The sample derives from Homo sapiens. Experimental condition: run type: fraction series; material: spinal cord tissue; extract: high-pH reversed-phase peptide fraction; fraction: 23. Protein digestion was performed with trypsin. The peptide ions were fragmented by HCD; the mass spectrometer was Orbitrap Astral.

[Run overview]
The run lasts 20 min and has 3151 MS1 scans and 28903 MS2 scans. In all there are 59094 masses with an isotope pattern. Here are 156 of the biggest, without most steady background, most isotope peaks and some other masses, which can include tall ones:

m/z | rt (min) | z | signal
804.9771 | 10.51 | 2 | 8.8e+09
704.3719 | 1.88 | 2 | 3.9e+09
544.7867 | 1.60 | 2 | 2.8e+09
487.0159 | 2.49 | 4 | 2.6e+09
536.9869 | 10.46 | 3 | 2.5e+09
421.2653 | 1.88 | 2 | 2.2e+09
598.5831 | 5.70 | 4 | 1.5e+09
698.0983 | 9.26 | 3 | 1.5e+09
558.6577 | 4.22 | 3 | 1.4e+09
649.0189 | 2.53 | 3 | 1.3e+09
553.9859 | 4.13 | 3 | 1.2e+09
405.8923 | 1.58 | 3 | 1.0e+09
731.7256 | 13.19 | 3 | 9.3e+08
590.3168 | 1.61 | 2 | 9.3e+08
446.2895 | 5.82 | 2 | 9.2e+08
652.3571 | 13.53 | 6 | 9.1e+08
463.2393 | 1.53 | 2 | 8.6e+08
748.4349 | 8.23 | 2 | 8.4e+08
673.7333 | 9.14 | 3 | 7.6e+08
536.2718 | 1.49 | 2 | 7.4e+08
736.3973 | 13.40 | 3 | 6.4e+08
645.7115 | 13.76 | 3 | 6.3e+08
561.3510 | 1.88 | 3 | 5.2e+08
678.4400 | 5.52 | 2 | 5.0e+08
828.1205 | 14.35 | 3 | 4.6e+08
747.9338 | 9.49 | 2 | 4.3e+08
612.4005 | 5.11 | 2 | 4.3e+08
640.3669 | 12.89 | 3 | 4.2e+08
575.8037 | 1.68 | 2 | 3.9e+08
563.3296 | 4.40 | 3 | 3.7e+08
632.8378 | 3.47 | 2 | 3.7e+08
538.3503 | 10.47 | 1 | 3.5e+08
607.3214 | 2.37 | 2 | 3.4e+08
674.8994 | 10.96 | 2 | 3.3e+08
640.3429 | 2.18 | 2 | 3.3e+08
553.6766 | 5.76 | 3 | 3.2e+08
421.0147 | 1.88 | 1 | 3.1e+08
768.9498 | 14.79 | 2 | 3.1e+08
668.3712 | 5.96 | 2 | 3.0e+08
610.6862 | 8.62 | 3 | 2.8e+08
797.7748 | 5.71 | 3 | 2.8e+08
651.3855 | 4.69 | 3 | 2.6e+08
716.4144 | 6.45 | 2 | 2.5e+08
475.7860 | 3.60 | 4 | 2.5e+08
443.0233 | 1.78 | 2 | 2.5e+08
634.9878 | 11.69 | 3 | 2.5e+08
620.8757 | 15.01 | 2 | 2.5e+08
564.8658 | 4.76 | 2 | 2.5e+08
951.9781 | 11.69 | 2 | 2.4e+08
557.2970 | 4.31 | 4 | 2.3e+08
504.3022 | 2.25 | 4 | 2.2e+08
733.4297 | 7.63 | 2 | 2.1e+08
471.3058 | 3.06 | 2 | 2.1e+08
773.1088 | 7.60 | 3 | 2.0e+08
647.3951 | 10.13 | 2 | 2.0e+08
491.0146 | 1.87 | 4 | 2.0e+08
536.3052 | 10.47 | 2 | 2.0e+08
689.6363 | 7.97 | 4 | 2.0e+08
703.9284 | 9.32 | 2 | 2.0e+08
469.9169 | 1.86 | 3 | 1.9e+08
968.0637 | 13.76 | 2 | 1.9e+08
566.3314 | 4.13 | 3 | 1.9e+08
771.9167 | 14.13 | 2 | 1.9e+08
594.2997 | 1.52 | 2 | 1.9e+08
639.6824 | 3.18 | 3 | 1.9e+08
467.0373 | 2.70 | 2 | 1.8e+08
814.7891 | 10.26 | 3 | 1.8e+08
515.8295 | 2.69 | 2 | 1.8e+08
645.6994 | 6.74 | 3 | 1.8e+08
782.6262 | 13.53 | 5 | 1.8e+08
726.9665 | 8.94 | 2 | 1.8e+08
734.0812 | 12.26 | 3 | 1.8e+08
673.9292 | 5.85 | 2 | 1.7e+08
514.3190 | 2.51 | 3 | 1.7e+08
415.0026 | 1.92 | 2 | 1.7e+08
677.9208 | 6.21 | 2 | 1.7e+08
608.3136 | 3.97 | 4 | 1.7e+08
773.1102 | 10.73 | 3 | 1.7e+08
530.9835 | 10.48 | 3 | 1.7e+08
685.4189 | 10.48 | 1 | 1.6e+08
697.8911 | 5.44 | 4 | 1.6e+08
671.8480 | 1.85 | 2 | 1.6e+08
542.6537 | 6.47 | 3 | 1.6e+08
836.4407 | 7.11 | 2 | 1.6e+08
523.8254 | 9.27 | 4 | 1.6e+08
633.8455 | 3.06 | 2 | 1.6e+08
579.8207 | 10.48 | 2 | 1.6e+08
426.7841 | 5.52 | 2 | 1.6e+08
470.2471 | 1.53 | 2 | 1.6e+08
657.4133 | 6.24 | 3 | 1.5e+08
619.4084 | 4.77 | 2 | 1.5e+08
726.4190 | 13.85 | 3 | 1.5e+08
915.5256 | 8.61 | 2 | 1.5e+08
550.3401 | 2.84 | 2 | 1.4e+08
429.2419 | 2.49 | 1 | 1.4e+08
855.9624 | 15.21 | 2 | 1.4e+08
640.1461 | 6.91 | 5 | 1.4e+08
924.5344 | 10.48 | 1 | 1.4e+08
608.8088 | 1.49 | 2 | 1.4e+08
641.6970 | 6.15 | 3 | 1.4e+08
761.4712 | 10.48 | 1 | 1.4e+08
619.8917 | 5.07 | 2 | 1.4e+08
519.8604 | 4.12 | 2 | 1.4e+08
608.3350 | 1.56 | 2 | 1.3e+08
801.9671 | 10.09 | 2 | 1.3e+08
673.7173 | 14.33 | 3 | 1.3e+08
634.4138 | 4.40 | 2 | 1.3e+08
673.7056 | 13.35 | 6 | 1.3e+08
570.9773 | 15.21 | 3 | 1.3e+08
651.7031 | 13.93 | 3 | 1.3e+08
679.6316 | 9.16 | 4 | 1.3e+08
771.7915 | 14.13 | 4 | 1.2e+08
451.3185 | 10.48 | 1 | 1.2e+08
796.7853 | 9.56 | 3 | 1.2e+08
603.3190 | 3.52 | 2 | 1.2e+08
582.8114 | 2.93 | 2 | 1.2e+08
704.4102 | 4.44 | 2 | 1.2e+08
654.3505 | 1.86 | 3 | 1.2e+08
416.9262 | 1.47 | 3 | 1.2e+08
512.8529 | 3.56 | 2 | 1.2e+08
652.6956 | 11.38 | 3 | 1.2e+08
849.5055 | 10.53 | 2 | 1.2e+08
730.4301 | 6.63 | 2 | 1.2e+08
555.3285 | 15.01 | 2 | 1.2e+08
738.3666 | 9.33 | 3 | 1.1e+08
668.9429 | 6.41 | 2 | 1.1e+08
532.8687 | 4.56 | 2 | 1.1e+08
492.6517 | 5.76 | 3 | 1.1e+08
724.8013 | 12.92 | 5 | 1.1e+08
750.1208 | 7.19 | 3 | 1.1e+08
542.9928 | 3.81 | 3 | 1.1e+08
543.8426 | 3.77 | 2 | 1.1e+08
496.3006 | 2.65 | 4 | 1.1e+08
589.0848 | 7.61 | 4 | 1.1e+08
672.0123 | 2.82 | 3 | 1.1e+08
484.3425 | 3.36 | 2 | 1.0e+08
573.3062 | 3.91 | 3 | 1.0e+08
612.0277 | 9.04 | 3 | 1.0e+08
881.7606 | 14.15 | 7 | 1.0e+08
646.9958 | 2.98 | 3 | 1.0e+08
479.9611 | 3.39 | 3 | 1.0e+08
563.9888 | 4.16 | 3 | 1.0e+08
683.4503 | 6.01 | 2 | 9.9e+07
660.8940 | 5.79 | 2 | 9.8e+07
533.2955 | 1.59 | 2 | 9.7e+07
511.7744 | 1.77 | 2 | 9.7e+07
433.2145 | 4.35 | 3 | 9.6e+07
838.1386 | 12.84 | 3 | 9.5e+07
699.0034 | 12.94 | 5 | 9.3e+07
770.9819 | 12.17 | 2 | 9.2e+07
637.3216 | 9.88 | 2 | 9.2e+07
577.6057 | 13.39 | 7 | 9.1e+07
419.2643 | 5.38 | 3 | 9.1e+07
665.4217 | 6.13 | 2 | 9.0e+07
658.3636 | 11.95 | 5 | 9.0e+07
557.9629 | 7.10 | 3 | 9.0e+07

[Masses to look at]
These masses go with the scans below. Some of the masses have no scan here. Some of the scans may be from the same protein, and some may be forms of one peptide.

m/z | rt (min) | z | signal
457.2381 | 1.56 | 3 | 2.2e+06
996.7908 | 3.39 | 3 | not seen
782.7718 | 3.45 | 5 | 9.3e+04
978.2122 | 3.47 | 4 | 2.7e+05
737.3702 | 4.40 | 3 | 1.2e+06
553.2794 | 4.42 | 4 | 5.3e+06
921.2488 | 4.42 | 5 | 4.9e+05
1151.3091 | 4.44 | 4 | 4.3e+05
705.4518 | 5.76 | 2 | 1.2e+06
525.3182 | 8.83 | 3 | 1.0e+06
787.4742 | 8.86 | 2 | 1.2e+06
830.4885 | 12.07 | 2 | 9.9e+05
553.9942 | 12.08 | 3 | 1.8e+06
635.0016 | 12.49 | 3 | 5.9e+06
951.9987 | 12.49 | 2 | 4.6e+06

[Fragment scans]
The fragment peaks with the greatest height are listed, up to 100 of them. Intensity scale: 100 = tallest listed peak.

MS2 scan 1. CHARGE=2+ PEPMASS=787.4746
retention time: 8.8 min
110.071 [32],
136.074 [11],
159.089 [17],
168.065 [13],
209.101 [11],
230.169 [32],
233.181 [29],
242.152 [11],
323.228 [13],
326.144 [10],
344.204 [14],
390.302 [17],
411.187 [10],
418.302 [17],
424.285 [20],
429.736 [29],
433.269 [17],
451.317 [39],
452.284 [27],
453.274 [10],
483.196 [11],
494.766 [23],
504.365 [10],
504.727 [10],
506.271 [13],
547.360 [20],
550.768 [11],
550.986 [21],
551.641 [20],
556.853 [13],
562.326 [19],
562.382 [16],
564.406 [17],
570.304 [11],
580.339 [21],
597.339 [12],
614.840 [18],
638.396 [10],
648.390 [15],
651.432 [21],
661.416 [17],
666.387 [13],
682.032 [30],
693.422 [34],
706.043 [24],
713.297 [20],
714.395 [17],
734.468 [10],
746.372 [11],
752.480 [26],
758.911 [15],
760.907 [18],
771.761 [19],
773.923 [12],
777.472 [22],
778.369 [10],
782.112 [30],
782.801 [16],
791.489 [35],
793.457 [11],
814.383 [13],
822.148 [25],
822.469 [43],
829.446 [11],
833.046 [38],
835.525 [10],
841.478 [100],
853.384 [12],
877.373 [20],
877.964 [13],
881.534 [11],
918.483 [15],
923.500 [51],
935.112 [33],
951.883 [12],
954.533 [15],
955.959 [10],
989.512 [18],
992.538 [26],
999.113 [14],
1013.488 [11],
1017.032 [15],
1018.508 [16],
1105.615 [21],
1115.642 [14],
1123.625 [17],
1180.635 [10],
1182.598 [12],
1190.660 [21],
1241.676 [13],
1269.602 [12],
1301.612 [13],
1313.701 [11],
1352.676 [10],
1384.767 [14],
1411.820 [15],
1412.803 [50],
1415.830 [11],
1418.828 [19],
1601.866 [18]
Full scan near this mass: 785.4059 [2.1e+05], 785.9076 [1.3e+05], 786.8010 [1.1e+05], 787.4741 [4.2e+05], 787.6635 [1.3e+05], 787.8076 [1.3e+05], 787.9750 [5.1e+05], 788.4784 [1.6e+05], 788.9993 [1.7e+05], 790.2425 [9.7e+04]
Suggested sequence: [TMTpro]-FQLETSLK[TMTpro]
How sure: 0.99
Alternative assignments: -
Assignments: a1 at 424.285, y1 at 451.317, b1 at 452.284, b2-H2O at 562.326, y2 at 564.406, b2 at 580.339, y3 at 651.432, b3 at 693.422, y4-H2O at 734.468, y4 at 752.480, b4 at 822.469, b5 at 923.500, b6-H2O at 992.538, b7-H2O at 1105.615, b7 at 1123.625

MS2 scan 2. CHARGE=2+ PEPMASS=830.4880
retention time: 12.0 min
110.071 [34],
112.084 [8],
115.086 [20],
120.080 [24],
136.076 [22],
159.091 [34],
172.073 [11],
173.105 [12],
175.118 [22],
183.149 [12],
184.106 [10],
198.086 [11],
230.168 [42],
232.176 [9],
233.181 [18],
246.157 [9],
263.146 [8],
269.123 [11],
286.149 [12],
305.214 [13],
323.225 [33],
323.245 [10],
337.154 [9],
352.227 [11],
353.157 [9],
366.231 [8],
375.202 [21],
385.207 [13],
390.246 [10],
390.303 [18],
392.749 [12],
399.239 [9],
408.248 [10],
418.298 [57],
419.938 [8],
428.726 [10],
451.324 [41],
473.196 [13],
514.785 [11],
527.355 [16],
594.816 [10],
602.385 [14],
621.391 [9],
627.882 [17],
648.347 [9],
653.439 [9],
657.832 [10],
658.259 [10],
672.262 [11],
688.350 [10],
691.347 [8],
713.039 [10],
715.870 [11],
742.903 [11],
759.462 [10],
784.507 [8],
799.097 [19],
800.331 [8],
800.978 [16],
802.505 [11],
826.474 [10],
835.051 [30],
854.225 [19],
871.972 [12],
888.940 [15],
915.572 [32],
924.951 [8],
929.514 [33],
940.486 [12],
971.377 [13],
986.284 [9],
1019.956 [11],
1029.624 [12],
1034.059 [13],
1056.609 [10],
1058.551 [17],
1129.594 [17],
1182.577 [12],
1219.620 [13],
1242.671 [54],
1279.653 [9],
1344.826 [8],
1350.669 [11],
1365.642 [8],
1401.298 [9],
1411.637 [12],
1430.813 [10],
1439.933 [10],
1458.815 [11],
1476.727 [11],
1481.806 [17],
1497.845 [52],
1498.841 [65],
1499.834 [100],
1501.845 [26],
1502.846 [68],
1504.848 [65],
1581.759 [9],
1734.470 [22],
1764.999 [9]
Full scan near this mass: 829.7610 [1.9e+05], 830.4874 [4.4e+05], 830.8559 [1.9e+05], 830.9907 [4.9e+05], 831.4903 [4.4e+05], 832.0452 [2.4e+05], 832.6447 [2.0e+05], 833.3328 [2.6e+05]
Suggested sequence: [TMTpro]-LLAEALNQVTQR
How sure: 0.99
Alternative assignments: -
Assignments: y1 at 175.118, y2-NH3 at 286.149, cleaved tag at 305.214, a1 at 390.303, b1 at 418.298, b5 at 802.505, b6 at 915.572, y8 at 929.514, b7 at 1029.624, y9 at 1058.551, y10 at 1129.594, y11 at 1242.671

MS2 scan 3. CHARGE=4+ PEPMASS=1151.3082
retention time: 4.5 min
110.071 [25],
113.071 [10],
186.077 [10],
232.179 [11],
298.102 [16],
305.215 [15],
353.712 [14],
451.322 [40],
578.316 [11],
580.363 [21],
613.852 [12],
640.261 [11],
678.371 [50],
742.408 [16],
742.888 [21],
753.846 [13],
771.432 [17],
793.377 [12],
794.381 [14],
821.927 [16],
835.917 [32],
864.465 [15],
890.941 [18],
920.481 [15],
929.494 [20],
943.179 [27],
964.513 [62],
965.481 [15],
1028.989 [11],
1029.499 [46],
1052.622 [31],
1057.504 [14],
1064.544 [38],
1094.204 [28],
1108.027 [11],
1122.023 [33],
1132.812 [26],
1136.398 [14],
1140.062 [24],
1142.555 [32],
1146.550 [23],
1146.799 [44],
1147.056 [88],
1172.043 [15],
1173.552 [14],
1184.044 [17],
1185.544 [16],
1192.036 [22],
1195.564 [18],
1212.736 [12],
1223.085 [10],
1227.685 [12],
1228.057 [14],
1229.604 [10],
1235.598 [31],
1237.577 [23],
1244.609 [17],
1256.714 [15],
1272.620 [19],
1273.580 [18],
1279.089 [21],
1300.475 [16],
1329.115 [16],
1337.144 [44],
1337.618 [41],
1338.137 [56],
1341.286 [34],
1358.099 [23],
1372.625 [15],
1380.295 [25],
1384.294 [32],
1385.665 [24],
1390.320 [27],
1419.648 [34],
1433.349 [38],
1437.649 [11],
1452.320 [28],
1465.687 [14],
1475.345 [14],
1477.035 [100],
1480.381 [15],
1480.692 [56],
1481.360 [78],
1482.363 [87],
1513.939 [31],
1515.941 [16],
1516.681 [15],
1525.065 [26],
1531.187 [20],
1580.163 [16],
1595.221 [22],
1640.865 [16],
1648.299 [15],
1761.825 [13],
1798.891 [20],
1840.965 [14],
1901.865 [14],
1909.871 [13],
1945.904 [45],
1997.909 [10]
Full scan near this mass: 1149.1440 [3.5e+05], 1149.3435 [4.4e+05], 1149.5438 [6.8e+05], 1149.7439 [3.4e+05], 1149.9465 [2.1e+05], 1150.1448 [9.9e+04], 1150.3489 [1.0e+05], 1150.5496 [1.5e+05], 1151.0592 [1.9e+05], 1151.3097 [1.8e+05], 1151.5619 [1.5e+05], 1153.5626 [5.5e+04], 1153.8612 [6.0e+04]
Suggested sequence: [TMTpro]-EGSSEK[TMTpro]EEGEQEEGETEAEAEGEEAEAK[TMTpro]EEK[TMTpro] selected as M+2
How sure: 0.99
Alternative assignments: -
Assignments: cleaved tag at 305.215, y1 at 451.322, b3 at 578.316, y2 at 580.363, b6(2+) at 613.852, b7(2+) at 678.371, b8(2+) at 742.888, y8(2+) at 771.432, b5 at 794.381, b10(2+) at 835.917, y10(2+) at 864.465, b11-H2O(2+) at 890.941, y11-NH3(2+) at 920.481, y12(2+) at 964.513, b13(2+) at 1028.989, b13(2+) M+1 at 1029.499, b14(2+) at 1057.504, y14(2+) at 1064.544, b15(2+) at 1122.023, parent-NH3(4+) at 1146.550, parent-NH3(4+) M+1 at 1146.799, parent-NH3(4+) M+2 at 1147.056, y5 at 1212.736, b17-H2O(2+) at 1228.057, y17-NH3(2+) at 1235.598, y18(2+) at 1272.620, y19(2+) at 1337.144, b20(2+) at 1372.625, b11 at 1798.891

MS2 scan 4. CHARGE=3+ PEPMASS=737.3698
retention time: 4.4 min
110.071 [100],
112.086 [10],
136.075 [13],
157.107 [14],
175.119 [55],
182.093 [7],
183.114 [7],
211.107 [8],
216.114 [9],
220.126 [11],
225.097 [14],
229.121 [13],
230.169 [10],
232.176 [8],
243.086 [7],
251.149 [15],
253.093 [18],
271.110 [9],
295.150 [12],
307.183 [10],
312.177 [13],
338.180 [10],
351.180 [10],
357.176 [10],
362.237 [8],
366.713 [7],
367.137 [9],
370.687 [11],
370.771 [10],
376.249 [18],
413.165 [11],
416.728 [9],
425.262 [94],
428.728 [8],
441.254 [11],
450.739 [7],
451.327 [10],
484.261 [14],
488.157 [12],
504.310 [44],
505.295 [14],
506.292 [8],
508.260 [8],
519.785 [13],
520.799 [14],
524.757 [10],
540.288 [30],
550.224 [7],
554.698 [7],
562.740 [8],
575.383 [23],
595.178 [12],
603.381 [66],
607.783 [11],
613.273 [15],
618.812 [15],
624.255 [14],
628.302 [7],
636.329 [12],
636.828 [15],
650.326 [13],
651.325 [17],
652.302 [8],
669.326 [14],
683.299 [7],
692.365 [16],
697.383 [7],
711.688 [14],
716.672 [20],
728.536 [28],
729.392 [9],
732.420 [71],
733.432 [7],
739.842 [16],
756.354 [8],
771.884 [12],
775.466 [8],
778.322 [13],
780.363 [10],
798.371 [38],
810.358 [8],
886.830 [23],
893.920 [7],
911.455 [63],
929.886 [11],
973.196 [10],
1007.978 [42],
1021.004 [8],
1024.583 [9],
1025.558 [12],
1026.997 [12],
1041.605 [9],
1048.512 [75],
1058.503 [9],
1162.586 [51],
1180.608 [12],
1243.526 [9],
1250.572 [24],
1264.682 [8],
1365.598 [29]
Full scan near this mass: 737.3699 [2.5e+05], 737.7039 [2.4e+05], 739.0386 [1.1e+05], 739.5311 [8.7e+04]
Suggested sequence: [TMTpro]-AQVQ[Deamidated]LDSDHLEEDIHR
How sure: 0.99
Alternative assignments: -
Assignments: Imm-H at 110.071, Imm-R-NH3 at 112.086, y1-H2O at 157.107, y1 at 175.119, int(DH-CO) at 225.097, int(HL) at 251.149, int(DH) at 253.093, y2-NH3 at 295.150, y2 at 312.177, int(QVQ[Deamidated]) at 357.176, b1 at 376.249, y3 at 425.262, b2 at 504.310, y8(2+) at 524.757, y4 at 540.288, a3 at 575.383, b3 at 603.381, b9(2+) at 650.326, y5-H2O at 651.325, y5-NH3 at 652.302, y5 at 669.326, y11(2+) at 683.299, b4 at 732.420, y12(2+) at 739.842, y6-H2O at 780.363, y6 at 798.371, y7 at 911.455, y8 at 1048.512, b8 at 1162.586, y10 at 1250.572, y11 at 1365.598

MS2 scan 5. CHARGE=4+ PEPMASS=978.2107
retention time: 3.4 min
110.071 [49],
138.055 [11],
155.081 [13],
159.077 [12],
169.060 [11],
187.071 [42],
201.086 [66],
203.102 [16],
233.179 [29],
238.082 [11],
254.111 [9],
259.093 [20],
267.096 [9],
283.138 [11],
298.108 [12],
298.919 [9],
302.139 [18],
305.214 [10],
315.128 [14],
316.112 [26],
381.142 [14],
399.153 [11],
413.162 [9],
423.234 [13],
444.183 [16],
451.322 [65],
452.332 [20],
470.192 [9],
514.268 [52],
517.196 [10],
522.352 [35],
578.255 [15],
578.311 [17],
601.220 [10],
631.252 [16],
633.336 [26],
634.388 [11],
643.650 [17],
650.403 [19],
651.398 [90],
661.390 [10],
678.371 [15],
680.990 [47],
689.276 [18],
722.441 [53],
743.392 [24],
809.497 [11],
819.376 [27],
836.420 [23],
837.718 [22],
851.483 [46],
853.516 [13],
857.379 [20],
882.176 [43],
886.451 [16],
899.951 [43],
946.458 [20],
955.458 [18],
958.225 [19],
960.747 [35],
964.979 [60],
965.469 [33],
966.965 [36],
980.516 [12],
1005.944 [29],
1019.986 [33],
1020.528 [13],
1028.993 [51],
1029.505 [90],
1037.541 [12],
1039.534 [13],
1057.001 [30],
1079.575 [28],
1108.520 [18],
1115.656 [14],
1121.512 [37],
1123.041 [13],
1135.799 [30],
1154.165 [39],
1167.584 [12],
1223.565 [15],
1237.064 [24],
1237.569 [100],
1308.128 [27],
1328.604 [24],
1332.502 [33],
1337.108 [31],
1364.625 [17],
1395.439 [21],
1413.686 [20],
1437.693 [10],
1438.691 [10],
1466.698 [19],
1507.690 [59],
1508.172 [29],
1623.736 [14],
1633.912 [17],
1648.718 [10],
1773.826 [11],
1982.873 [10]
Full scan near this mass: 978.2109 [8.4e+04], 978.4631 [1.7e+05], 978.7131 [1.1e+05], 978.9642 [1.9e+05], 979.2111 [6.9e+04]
Suggested sequence: [TMTpro]-EGSSEK[TMTpro]EEGEQEEGETEAEAEGEEAEAK[TMTpro]
How sure: 0.99
Alternative assignments: -
Assignments: cleaved tag at 305.214, int(GEQ) at 315.128, int(EEG) at 316.112, y1 at 451.322, y2 at 522.352, b3 at 578.311, y3 at 651.398, b7(2+) at 678.371, y4 at 722.441, y5 at 851.483, b11(2+) at 899.951, b12-H2O(2+) at 955.458, y6 at 980.516, b13-H2O(2+) at 1019.986, y7-NH3 at 1020.528, b13(2+) at 1028.993, y7 at 1037.541, b17(2+) at 1237.064, b19-NH3(2+) at 1328.604, b19(2+) at 1337.108, y11 at 1437.693, y11 M+1 at 1438.691, y16 at 1982.873

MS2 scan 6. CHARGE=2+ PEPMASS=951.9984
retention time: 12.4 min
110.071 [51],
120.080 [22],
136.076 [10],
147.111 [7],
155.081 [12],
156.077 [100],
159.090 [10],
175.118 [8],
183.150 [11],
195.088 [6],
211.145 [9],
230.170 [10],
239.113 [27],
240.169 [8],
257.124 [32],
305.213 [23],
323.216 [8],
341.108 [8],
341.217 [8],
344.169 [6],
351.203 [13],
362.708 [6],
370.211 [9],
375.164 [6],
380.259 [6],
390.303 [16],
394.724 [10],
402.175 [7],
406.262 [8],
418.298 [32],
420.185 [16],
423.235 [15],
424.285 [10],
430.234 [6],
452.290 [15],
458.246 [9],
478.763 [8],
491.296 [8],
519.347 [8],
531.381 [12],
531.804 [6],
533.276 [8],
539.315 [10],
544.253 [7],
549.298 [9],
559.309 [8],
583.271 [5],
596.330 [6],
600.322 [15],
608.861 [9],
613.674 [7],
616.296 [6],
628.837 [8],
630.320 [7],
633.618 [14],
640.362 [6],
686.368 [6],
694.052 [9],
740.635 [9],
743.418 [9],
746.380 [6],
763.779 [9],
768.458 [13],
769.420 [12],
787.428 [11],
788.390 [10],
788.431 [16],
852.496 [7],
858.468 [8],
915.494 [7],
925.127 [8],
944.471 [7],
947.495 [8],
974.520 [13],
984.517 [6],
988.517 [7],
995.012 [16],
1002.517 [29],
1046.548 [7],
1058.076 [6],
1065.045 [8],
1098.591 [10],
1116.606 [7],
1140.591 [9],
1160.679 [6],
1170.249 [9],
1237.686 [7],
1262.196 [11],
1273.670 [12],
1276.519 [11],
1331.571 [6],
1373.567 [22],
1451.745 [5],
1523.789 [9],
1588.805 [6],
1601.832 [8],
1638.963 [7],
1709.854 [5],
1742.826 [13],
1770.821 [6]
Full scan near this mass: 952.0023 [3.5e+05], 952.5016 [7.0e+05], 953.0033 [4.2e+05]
Suggested sequence: [TMTpro]-FSTFAGSITGPLYTH
How sure: 0.99
Alternative assignments: -
Assignments: Imm-H at 110.071, Imm-F at 120.080, Imm-Y at 136.076, y1 at 156.077, y2-H2O at 239.113, y2 at 257.124, cleaved tag at 305.213, y3-H2O at 402.175, y3 at 420.185, a1 at 424.285, b1 at 452.290, y4 at 533.276, b2 at 539.315, y5 at 630.320, b3 at 640.362, b4-H2O at 769.420, b4 at 787.428, y7 at 788.390, b5 at 858.468, b6 at 915.494, a7 at 974.520, b7-H2O at 984.517, y9 at 988.517, b7 at 1002.517, b10 at 1273.670

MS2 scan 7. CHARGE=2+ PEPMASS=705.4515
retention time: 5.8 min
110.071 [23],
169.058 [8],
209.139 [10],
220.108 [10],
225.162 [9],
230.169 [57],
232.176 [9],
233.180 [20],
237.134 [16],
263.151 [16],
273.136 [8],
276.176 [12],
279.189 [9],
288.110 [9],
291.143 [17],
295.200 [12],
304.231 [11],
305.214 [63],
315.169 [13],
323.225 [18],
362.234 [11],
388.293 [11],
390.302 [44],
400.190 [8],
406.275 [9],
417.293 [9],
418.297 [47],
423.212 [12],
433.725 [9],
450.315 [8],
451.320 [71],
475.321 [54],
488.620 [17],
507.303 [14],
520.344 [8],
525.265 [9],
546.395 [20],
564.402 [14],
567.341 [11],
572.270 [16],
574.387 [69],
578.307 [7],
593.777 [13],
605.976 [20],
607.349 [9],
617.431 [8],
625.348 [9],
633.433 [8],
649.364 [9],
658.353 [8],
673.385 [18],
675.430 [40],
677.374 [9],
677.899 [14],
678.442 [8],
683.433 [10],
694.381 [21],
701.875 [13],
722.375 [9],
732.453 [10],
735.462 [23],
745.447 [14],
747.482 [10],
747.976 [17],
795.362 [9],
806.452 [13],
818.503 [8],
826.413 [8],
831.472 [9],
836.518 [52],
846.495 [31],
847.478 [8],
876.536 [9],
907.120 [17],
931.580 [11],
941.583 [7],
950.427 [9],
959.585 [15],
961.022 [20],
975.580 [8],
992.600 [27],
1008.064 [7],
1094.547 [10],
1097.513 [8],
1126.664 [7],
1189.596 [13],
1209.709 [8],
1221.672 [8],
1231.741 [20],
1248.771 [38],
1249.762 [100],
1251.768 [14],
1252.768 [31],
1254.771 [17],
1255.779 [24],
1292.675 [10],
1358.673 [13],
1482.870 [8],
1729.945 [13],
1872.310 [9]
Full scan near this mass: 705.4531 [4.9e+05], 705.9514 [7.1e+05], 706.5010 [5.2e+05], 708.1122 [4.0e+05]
Suggested sequence: [TMTpro]-LGVTGNIK[TMTpro]
How sure: 0.99
Alternative assignments: -
Assignments: cleaved tag at 305.214, a1 at 390.302, b1 at 418.297, y1 at 451.320, b2 at 475.321, a3 at 546.395, y2 at 564.402, b3 at 574.387, b4 at 675.430, y3 at 678.442, b5 at 732.453, y4 at 735.462, y5-H2O at 818.503, y5 at 836.518, b6 at 846.495, a7 at 931.580, b7-H2O at 941.583, b7 at 959.585, y7-NH3 at 975.580, y7 at 992.600

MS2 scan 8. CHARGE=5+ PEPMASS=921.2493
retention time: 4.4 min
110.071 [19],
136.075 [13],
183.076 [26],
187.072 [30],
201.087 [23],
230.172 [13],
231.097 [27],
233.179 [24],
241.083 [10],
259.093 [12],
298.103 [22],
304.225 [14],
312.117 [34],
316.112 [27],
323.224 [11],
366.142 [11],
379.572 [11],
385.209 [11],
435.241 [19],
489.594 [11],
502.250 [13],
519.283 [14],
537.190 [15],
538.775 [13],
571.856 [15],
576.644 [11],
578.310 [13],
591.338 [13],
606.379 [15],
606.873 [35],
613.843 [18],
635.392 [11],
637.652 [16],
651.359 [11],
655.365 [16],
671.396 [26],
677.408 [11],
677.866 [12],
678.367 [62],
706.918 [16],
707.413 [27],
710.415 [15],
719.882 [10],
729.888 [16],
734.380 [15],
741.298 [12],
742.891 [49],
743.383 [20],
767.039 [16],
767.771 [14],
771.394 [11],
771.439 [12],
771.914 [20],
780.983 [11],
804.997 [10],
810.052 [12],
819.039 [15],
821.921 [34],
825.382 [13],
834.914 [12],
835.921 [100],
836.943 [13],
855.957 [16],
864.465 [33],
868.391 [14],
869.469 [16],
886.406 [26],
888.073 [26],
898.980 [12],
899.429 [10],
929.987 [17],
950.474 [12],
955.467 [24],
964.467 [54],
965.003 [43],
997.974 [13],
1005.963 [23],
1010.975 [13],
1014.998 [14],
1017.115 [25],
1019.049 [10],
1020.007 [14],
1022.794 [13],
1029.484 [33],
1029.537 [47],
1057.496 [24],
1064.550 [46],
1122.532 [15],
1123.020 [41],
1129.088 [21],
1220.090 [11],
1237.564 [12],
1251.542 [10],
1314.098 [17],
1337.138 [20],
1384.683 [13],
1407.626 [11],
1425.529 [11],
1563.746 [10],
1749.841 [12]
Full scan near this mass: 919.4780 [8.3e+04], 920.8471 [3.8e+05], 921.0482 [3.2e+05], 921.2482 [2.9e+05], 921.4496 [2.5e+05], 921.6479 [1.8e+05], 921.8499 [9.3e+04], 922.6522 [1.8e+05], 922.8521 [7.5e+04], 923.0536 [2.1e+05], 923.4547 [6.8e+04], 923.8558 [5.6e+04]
Suggested sequence: [TMTpro]-EGSSEK[TMTpro]EEGEQEEGETEAEAEGEEAEAK[TMTpro]EEK[TMTpro] selected as M+2
How sure: 0.98
Alternative assignments: -
Assignments: int(EEG-H2O) at 298.103, int(EEG) at 316.112, y10(3+) at 576.644, b3 at 578.310, y5(2+) at 606.873, b6(2+) at 613.843, y6(2+) at 671.396, b7(2+) at 678.367, y7(2+) at 706.918, b8-NH3(2+) at 734.380, b8(2+) at 742.891, b9(2+) at 771.394, y8(2+) at 771.439, b10(2+) at 835.921, y10-NH3(2+) at 855.957, y10(2+) at 864.465, b12-H2O(2+) at 955.467, b12(2+) at 964.467, b13-H2O(2+) at 1020.007, b14(2+) at 1057.496, y14(2+) at 1064.550, y15(2+) at 1129.088, y19(2+) at 1337.138

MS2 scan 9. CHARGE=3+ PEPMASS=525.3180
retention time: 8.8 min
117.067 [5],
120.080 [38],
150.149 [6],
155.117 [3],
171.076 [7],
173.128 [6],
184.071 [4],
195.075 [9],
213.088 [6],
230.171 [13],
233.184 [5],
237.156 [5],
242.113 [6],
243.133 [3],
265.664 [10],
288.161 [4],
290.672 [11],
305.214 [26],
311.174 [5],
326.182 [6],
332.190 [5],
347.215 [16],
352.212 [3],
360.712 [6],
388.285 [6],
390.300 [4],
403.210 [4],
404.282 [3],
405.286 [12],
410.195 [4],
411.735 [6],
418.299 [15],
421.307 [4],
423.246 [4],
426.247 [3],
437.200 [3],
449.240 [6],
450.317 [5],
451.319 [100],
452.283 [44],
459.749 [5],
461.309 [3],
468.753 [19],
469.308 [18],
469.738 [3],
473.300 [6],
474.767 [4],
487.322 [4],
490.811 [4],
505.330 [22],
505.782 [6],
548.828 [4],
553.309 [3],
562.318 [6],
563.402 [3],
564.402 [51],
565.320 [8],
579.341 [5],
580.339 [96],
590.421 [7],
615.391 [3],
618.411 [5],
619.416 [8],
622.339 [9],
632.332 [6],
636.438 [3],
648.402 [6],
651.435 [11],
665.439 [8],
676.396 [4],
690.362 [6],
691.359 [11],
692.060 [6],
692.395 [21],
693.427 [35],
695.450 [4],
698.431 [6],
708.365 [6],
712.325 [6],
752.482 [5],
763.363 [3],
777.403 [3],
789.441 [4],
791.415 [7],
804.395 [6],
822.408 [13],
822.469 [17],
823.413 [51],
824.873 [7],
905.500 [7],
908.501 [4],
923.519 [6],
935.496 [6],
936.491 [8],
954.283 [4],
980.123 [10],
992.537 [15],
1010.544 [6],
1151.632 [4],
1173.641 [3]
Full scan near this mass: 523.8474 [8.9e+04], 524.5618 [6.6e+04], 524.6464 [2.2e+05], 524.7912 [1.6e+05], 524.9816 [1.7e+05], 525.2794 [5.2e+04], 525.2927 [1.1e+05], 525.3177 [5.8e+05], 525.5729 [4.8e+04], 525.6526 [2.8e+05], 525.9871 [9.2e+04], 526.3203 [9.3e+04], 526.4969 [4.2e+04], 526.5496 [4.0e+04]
Same neutral mass as scan 1, at another charge and at about the same time. Shared peaks include scan 1's b2, b3, b4, b5, y1, y2, y3 and y4.
Suggested sequence: [TMTpro]-FQLETSLK[TMTpro]
How sure: 0.99
Alternative assignments: -
Assignments: Imm-F at 120.080, int(LE) at 243.133, cleaved tag at 305.214, y1 at 451.319, b1 at 452.283, y2 at 564.402, b2 at 580.339, y3 at 651.435, b3-NH3 at 676.396, b3 at 693.427, y4 at 752.482, b4 at 822.469, b5-H2O at 905.500, b5 at 923.519, b6-H2O at 992.537, b6 at 1010.544

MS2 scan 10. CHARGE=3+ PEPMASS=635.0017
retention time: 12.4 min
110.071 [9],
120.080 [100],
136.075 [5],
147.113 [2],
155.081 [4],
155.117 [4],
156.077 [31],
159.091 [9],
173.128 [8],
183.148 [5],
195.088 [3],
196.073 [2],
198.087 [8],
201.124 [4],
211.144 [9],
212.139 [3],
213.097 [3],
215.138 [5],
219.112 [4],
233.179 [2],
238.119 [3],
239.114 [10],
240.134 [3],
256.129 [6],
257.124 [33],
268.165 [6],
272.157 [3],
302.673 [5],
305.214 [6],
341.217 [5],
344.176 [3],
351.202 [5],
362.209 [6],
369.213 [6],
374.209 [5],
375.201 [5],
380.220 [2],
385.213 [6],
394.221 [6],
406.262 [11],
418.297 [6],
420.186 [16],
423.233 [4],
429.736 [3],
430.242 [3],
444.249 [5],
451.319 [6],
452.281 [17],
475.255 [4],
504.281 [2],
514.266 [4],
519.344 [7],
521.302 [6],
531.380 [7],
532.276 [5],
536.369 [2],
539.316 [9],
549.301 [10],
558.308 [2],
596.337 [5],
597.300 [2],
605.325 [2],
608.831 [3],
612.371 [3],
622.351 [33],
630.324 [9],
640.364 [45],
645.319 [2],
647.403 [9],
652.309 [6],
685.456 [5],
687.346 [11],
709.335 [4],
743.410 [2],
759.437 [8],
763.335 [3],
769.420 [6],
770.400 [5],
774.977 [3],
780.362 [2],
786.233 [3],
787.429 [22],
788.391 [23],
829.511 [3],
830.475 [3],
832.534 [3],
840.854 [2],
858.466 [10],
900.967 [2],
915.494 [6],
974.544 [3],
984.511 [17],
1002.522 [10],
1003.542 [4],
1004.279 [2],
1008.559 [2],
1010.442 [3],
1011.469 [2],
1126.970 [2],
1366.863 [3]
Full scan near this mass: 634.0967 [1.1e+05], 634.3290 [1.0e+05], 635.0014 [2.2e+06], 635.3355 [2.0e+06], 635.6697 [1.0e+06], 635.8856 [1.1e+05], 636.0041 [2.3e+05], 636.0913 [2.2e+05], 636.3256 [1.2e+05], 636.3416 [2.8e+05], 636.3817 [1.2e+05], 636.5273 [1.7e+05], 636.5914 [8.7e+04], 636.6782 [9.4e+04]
The same neutral mass as scan 6, at another charge and at about the same time. Recurring here: that scan's b5, b6, b7, y1, y2, y3, y5 and y7.
Suggested sequence: [TMTpro]-FSTFAGSITGPLYTH
How sure: 0.99
Alternative assignments: -
Assignments: Imm-H at 110.071, Imm-F at 120.080, Imm-Y at 136.075, int(GP) at 155.081, y1 at 156.077, int(SI-CO) at 173.128, int(PL-CO) at 183.148, int(SI) at 201.124, int(PL) at 211.144, int(IT) at 215.138, int(FA) at 219.112, int(TGP-H2O) at 238.119, y2-H2O at 239.114, int(TGP) at 256.129, y2 at 257.124, int(GPL) at 268.165, cleaved tag at 305.214, y6(2+) at 344.176, int(ITGP) at 369.213, int(PLY) at 374.209, y3 at 420.186, b1 at 452.281, int(PLYT) at 475.255, y10-H2O(2+) at 514.266, b2-H2O at 521.302, b2 at 539.316, a3 at 612.371, b3-H2O at 622.351, y5 at 630.324, b3 at 640.364, y6 at 687.346, a4 at 759.437, b4-H2O at 769.420, b4 at 787.429, y7 at 788.391, a5 at 830.475, b5 at 858.466, b6 at 915.494, b7-H2O at 984.511, b7 at 1002.522

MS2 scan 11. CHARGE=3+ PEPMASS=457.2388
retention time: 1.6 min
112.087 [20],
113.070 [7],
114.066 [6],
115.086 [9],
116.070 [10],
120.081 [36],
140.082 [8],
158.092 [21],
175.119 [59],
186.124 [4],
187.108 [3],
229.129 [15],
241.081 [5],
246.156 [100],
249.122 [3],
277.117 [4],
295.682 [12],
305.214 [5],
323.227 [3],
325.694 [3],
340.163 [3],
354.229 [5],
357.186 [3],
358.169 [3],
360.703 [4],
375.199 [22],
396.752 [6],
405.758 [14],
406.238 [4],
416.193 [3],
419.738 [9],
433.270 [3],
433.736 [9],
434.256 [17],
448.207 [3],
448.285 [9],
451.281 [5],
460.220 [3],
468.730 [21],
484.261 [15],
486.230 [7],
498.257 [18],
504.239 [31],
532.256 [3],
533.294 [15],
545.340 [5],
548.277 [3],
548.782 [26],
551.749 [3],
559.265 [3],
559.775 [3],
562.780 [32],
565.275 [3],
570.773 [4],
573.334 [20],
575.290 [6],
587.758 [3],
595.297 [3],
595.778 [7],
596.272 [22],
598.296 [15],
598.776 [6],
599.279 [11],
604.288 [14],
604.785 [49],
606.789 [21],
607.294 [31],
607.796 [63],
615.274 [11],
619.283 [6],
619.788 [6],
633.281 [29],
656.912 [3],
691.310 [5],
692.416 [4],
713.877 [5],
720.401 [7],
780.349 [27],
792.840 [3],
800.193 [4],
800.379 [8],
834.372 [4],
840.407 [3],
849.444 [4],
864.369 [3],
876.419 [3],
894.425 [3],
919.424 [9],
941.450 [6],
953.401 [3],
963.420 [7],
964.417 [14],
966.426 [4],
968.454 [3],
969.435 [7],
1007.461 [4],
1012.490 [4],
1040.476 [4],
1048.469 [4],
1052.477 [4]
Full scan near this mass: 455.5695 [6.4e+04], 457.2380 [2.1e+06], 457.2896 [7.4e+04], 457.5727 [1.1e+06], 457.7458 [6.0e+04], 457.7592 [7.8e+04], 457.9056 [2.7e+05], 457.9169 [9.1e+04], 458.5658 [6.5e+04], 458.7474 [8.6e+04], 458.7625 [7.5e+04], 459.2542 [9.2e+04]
Suggested sequence: [TMTpro]-ERFEEEAR
How sure: 0.99
Alternative assignments: -
Assignments: Imm-R-NH3 at 112.087, Imm-F at 120.081, y1-NH3 at 158.092, y1 at 175.119, y2-NH3 at 229.129, y2 at 246.156, int(FE-CO) at 249.122, int(FE) at 277.117, b2(2+) at 295.682, cleaved tag at 305.214, y3-H2O at 357.186, y3-NH3 at 358.169, b3-NH3(2+) at 360.703, y3 at 375.199, b4(2+) at 433.736, b1 at 434.256, y7-NH3(2+) at 460.220, y7(2+) at 468.730, y4-H2O at 486.230, b5(2+) at 498.257, y4 at 504.239, b6(2+) at 562.780, b2-NH3 at 573.334, b7(2+) at 598.296, y5-H2O at 615.274, y5 at 633.281, b3-NH3 at 720.401, y6 at 780.349, b4-NH3 at 849.444, y7-NH3 at 919.424

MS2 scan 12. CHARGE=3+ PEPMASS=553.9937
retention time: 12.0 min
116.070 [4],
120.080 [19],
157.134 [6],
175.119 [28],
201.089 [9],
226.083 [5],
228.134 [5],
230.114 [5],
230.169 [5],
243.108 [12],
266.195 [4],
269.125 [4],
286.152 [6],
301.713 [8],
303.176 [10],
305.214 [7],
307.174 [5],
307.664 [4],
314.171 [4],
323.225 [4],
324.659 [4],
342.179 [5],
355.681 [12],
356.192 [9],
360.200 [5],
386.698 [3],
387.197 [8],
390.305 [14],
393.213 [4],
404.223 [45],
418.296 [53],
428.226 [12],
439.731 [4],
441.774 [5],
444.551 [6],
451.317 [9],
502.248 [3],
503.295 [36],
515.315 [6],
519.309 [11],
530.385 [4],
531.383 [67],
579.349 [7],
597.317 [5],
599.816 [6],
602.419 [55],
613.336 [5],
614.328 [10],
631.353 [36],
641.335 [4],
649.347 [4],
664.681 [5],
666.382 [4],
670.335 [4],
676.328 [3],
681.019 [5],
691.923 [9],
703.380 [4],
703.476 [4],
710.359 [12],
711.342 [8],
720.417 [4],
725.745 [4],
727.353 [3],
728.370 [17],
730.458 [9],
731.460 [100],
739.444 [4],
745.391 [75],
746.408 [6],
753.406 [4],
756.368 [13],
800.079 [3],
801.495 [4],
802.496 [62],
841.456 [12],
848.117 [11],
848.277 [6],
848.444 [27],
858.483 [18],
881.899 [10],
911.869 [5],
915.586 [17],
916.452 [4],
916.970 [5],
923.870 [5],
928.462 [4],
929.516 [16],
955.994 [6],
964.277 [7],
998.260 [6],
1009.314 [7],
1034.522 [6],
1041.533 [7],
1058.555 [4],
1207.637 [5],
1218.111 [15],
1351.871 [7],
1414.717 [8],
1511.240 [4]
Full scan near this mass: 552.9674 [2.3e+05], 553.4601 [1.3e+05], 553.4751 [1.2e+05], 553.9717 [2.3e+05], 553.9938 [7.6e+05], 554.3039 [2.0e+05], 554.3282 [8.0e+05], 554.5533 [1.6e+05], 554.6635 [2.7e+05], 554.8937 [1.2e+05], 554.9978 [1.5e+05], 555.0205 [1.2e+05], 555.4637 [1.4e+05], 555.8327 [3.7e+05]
Same neutral mass as scan 2, in a different charge state and at about the same time. Recurring here: that scan's b1, b5, b6, y1, y8 and y9.
Suggested sequence: [TMTpro]-LLAEALNQVTQR
How sure: 0.99
Alternative assignments: -
Assignments: y1 at 175.119, int(AE) at 201.089, int(LN) at 228.134, int(TQ) at 230.114, int(NQ) at 243.108, y2-NH3 at 286.152, y2 at 303.176, cleaved tag at 305.214, y5-H2O(2+) at 307.174, y5-NH3(2+) at 307.664, int(LAE) at 314.171, int(NQV) at 342.179, int(LNQ) at 356.192, y3-NH3 at 387.197, a1 at 390.305, y3 at 404.223, b1 at 418.296, y4 at 503.295, b2 at 531.383, b3 at 602.419, y5-H2O at 613.336, y5-NH3 at 614.328, y5 at 631.353, y6-NH3 at 728.370, b4 at 731.460, y6 at 745.391, b5 at 802.496, y7-NH3 at 841.456, y7 at 858.483, b6 at 915.586, y8 at 929.516, y9-NH3 at 1041.533, y9 at 1058.555

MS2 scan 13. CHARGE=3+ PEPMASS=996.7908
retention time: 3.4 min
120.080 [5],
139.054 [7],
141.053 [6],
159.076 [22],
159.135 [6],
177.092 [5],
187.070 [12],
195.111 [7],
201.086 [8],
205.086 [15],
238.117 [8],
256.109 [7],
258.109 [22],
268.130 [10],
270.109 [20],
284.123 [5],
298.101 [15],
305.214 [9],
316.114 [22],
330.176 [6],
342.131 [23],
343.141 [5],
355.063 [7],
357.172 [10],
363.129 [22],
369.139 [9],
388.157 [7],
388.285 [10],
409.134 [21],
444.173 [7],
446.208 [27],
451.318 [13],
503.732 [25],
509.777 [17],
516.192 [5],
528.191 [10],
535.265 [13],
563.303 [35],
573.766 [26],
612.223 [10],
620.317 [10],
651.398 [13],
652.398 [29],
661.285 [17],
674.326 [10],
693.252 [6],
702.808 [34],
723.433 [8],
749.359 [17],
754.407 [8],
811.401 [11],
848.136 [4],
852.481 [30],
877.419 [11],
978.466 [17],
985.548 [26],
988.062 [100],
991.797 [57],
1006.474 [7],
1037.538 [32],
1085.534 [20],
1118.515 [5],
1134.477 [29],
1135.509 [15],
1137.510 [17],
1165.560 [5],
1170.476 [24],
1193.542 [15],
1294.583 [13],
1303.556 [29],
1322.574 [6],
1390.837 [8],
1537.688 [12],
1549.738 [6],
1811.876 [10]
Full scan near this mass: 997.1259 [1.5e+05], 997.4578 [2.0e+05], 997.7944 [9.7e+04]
Relative to scan 5, this peptide measures about 921.46 Da lighter. The peaks in common include scan 5's y1, y3 and y7.
Suggested sequence: [TMTpro]-EEGEQEEGETEAEAEGEEAEAK[TMTpro]
How sure: 0.90
Alternative assignments: -
Assignments: cleaved tag at 305.214, y1 at 451.318, b2 at 563.303, b3 at 620.317, y3 at 651.398, b4 at 749.359, b5 at 877.419, a6 at 978.466, b6 at 1006.474, y7 at 1037.538, b7 at 1135.509, b9-H2O at 1303.556, y12-NH3 at 1549.738

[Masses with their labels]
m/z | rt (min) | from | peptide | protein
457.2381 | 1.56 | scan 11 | [TMTpro]-ERFEEEAR | NEFM
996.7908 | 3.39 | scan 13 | [TMTpro]-EEGEQEEGETEAEAEGEEAEAK[TMTpro] | NEFM
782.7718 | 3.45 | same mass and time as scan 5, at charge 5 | [TMTpro]-EGSSEK[TMTpro]EEGEQEEGETEAEAEGEEAEAK[TMTpro] | NEFM
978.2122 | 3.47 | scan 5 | [TMTpro]-EGSSEK[TMTpro]EEGEQEEGETEAEAEGEEAEAK[TMTpro] | NEFM
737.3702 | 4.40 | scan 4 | [TMTpro]-AQVQ[Deamidated]LDSDHLEEDIHR | NEFM
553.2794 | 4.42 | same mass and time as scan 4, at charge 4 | [TMTpro]-AQVQ[Deamidated]LDSDHLEEDIHR | NEFM
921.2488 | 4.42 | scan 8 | [TMTpro]-EGSSEK[TMTpro]EEGEQEEGETEAEAEGEEAEAK[TMTpro]EEK[TMTpro] selected as M+2 | NEFM
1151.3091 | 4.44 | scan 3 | [TMTpro]-EGSSEK[TMTpro]EEGEQEEGETEAEAEGEEAEAK[TMTpro]EEK[TMTpro] selected as M+2 | NEFM
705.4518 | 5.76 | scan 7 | [TMTpro]-LGVTGNIK[TMTpro] | PRKCD
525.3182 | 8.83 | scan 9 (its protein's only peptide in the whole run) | [TMTpro]-FQLETSLK[TMTpro] | AKR7A3 (rests on one peptide)
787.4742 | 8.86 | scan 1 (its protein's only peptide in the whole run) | [TMTpro]-FQLETSLK[TMTpro] | AKR7A3 (rests on one peptide)
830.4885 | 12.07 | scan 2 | [TMTpro]-LLAEALNQVTQR | PRKCD
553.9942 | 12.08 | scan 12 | [TMTpro]-LLAEALNQVTQR | PRKCD
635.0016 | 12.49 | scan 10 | [TMTpro]-FSTFAGSITGPLYTH | NEFM
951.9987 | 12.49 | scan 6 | [TMTpro]-FSTFAGSITGPLYTH | NEFM

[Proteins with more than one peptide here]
- Scans 2, 7 and 12: 2 peptides of Protein kinase C delta type (PRKCD, Q05655). These scans cover residues 286-297 and 591-598 of its 676 residues.
- Scans 3, 4, 5, 6, 8, 10, 11 and 13: 6 peptides of Neurofilament medium polypeptide (NEFM, P07197). These scans cover residues 169-184, 187-194, 412-426 and 556-586 of its 916 residues.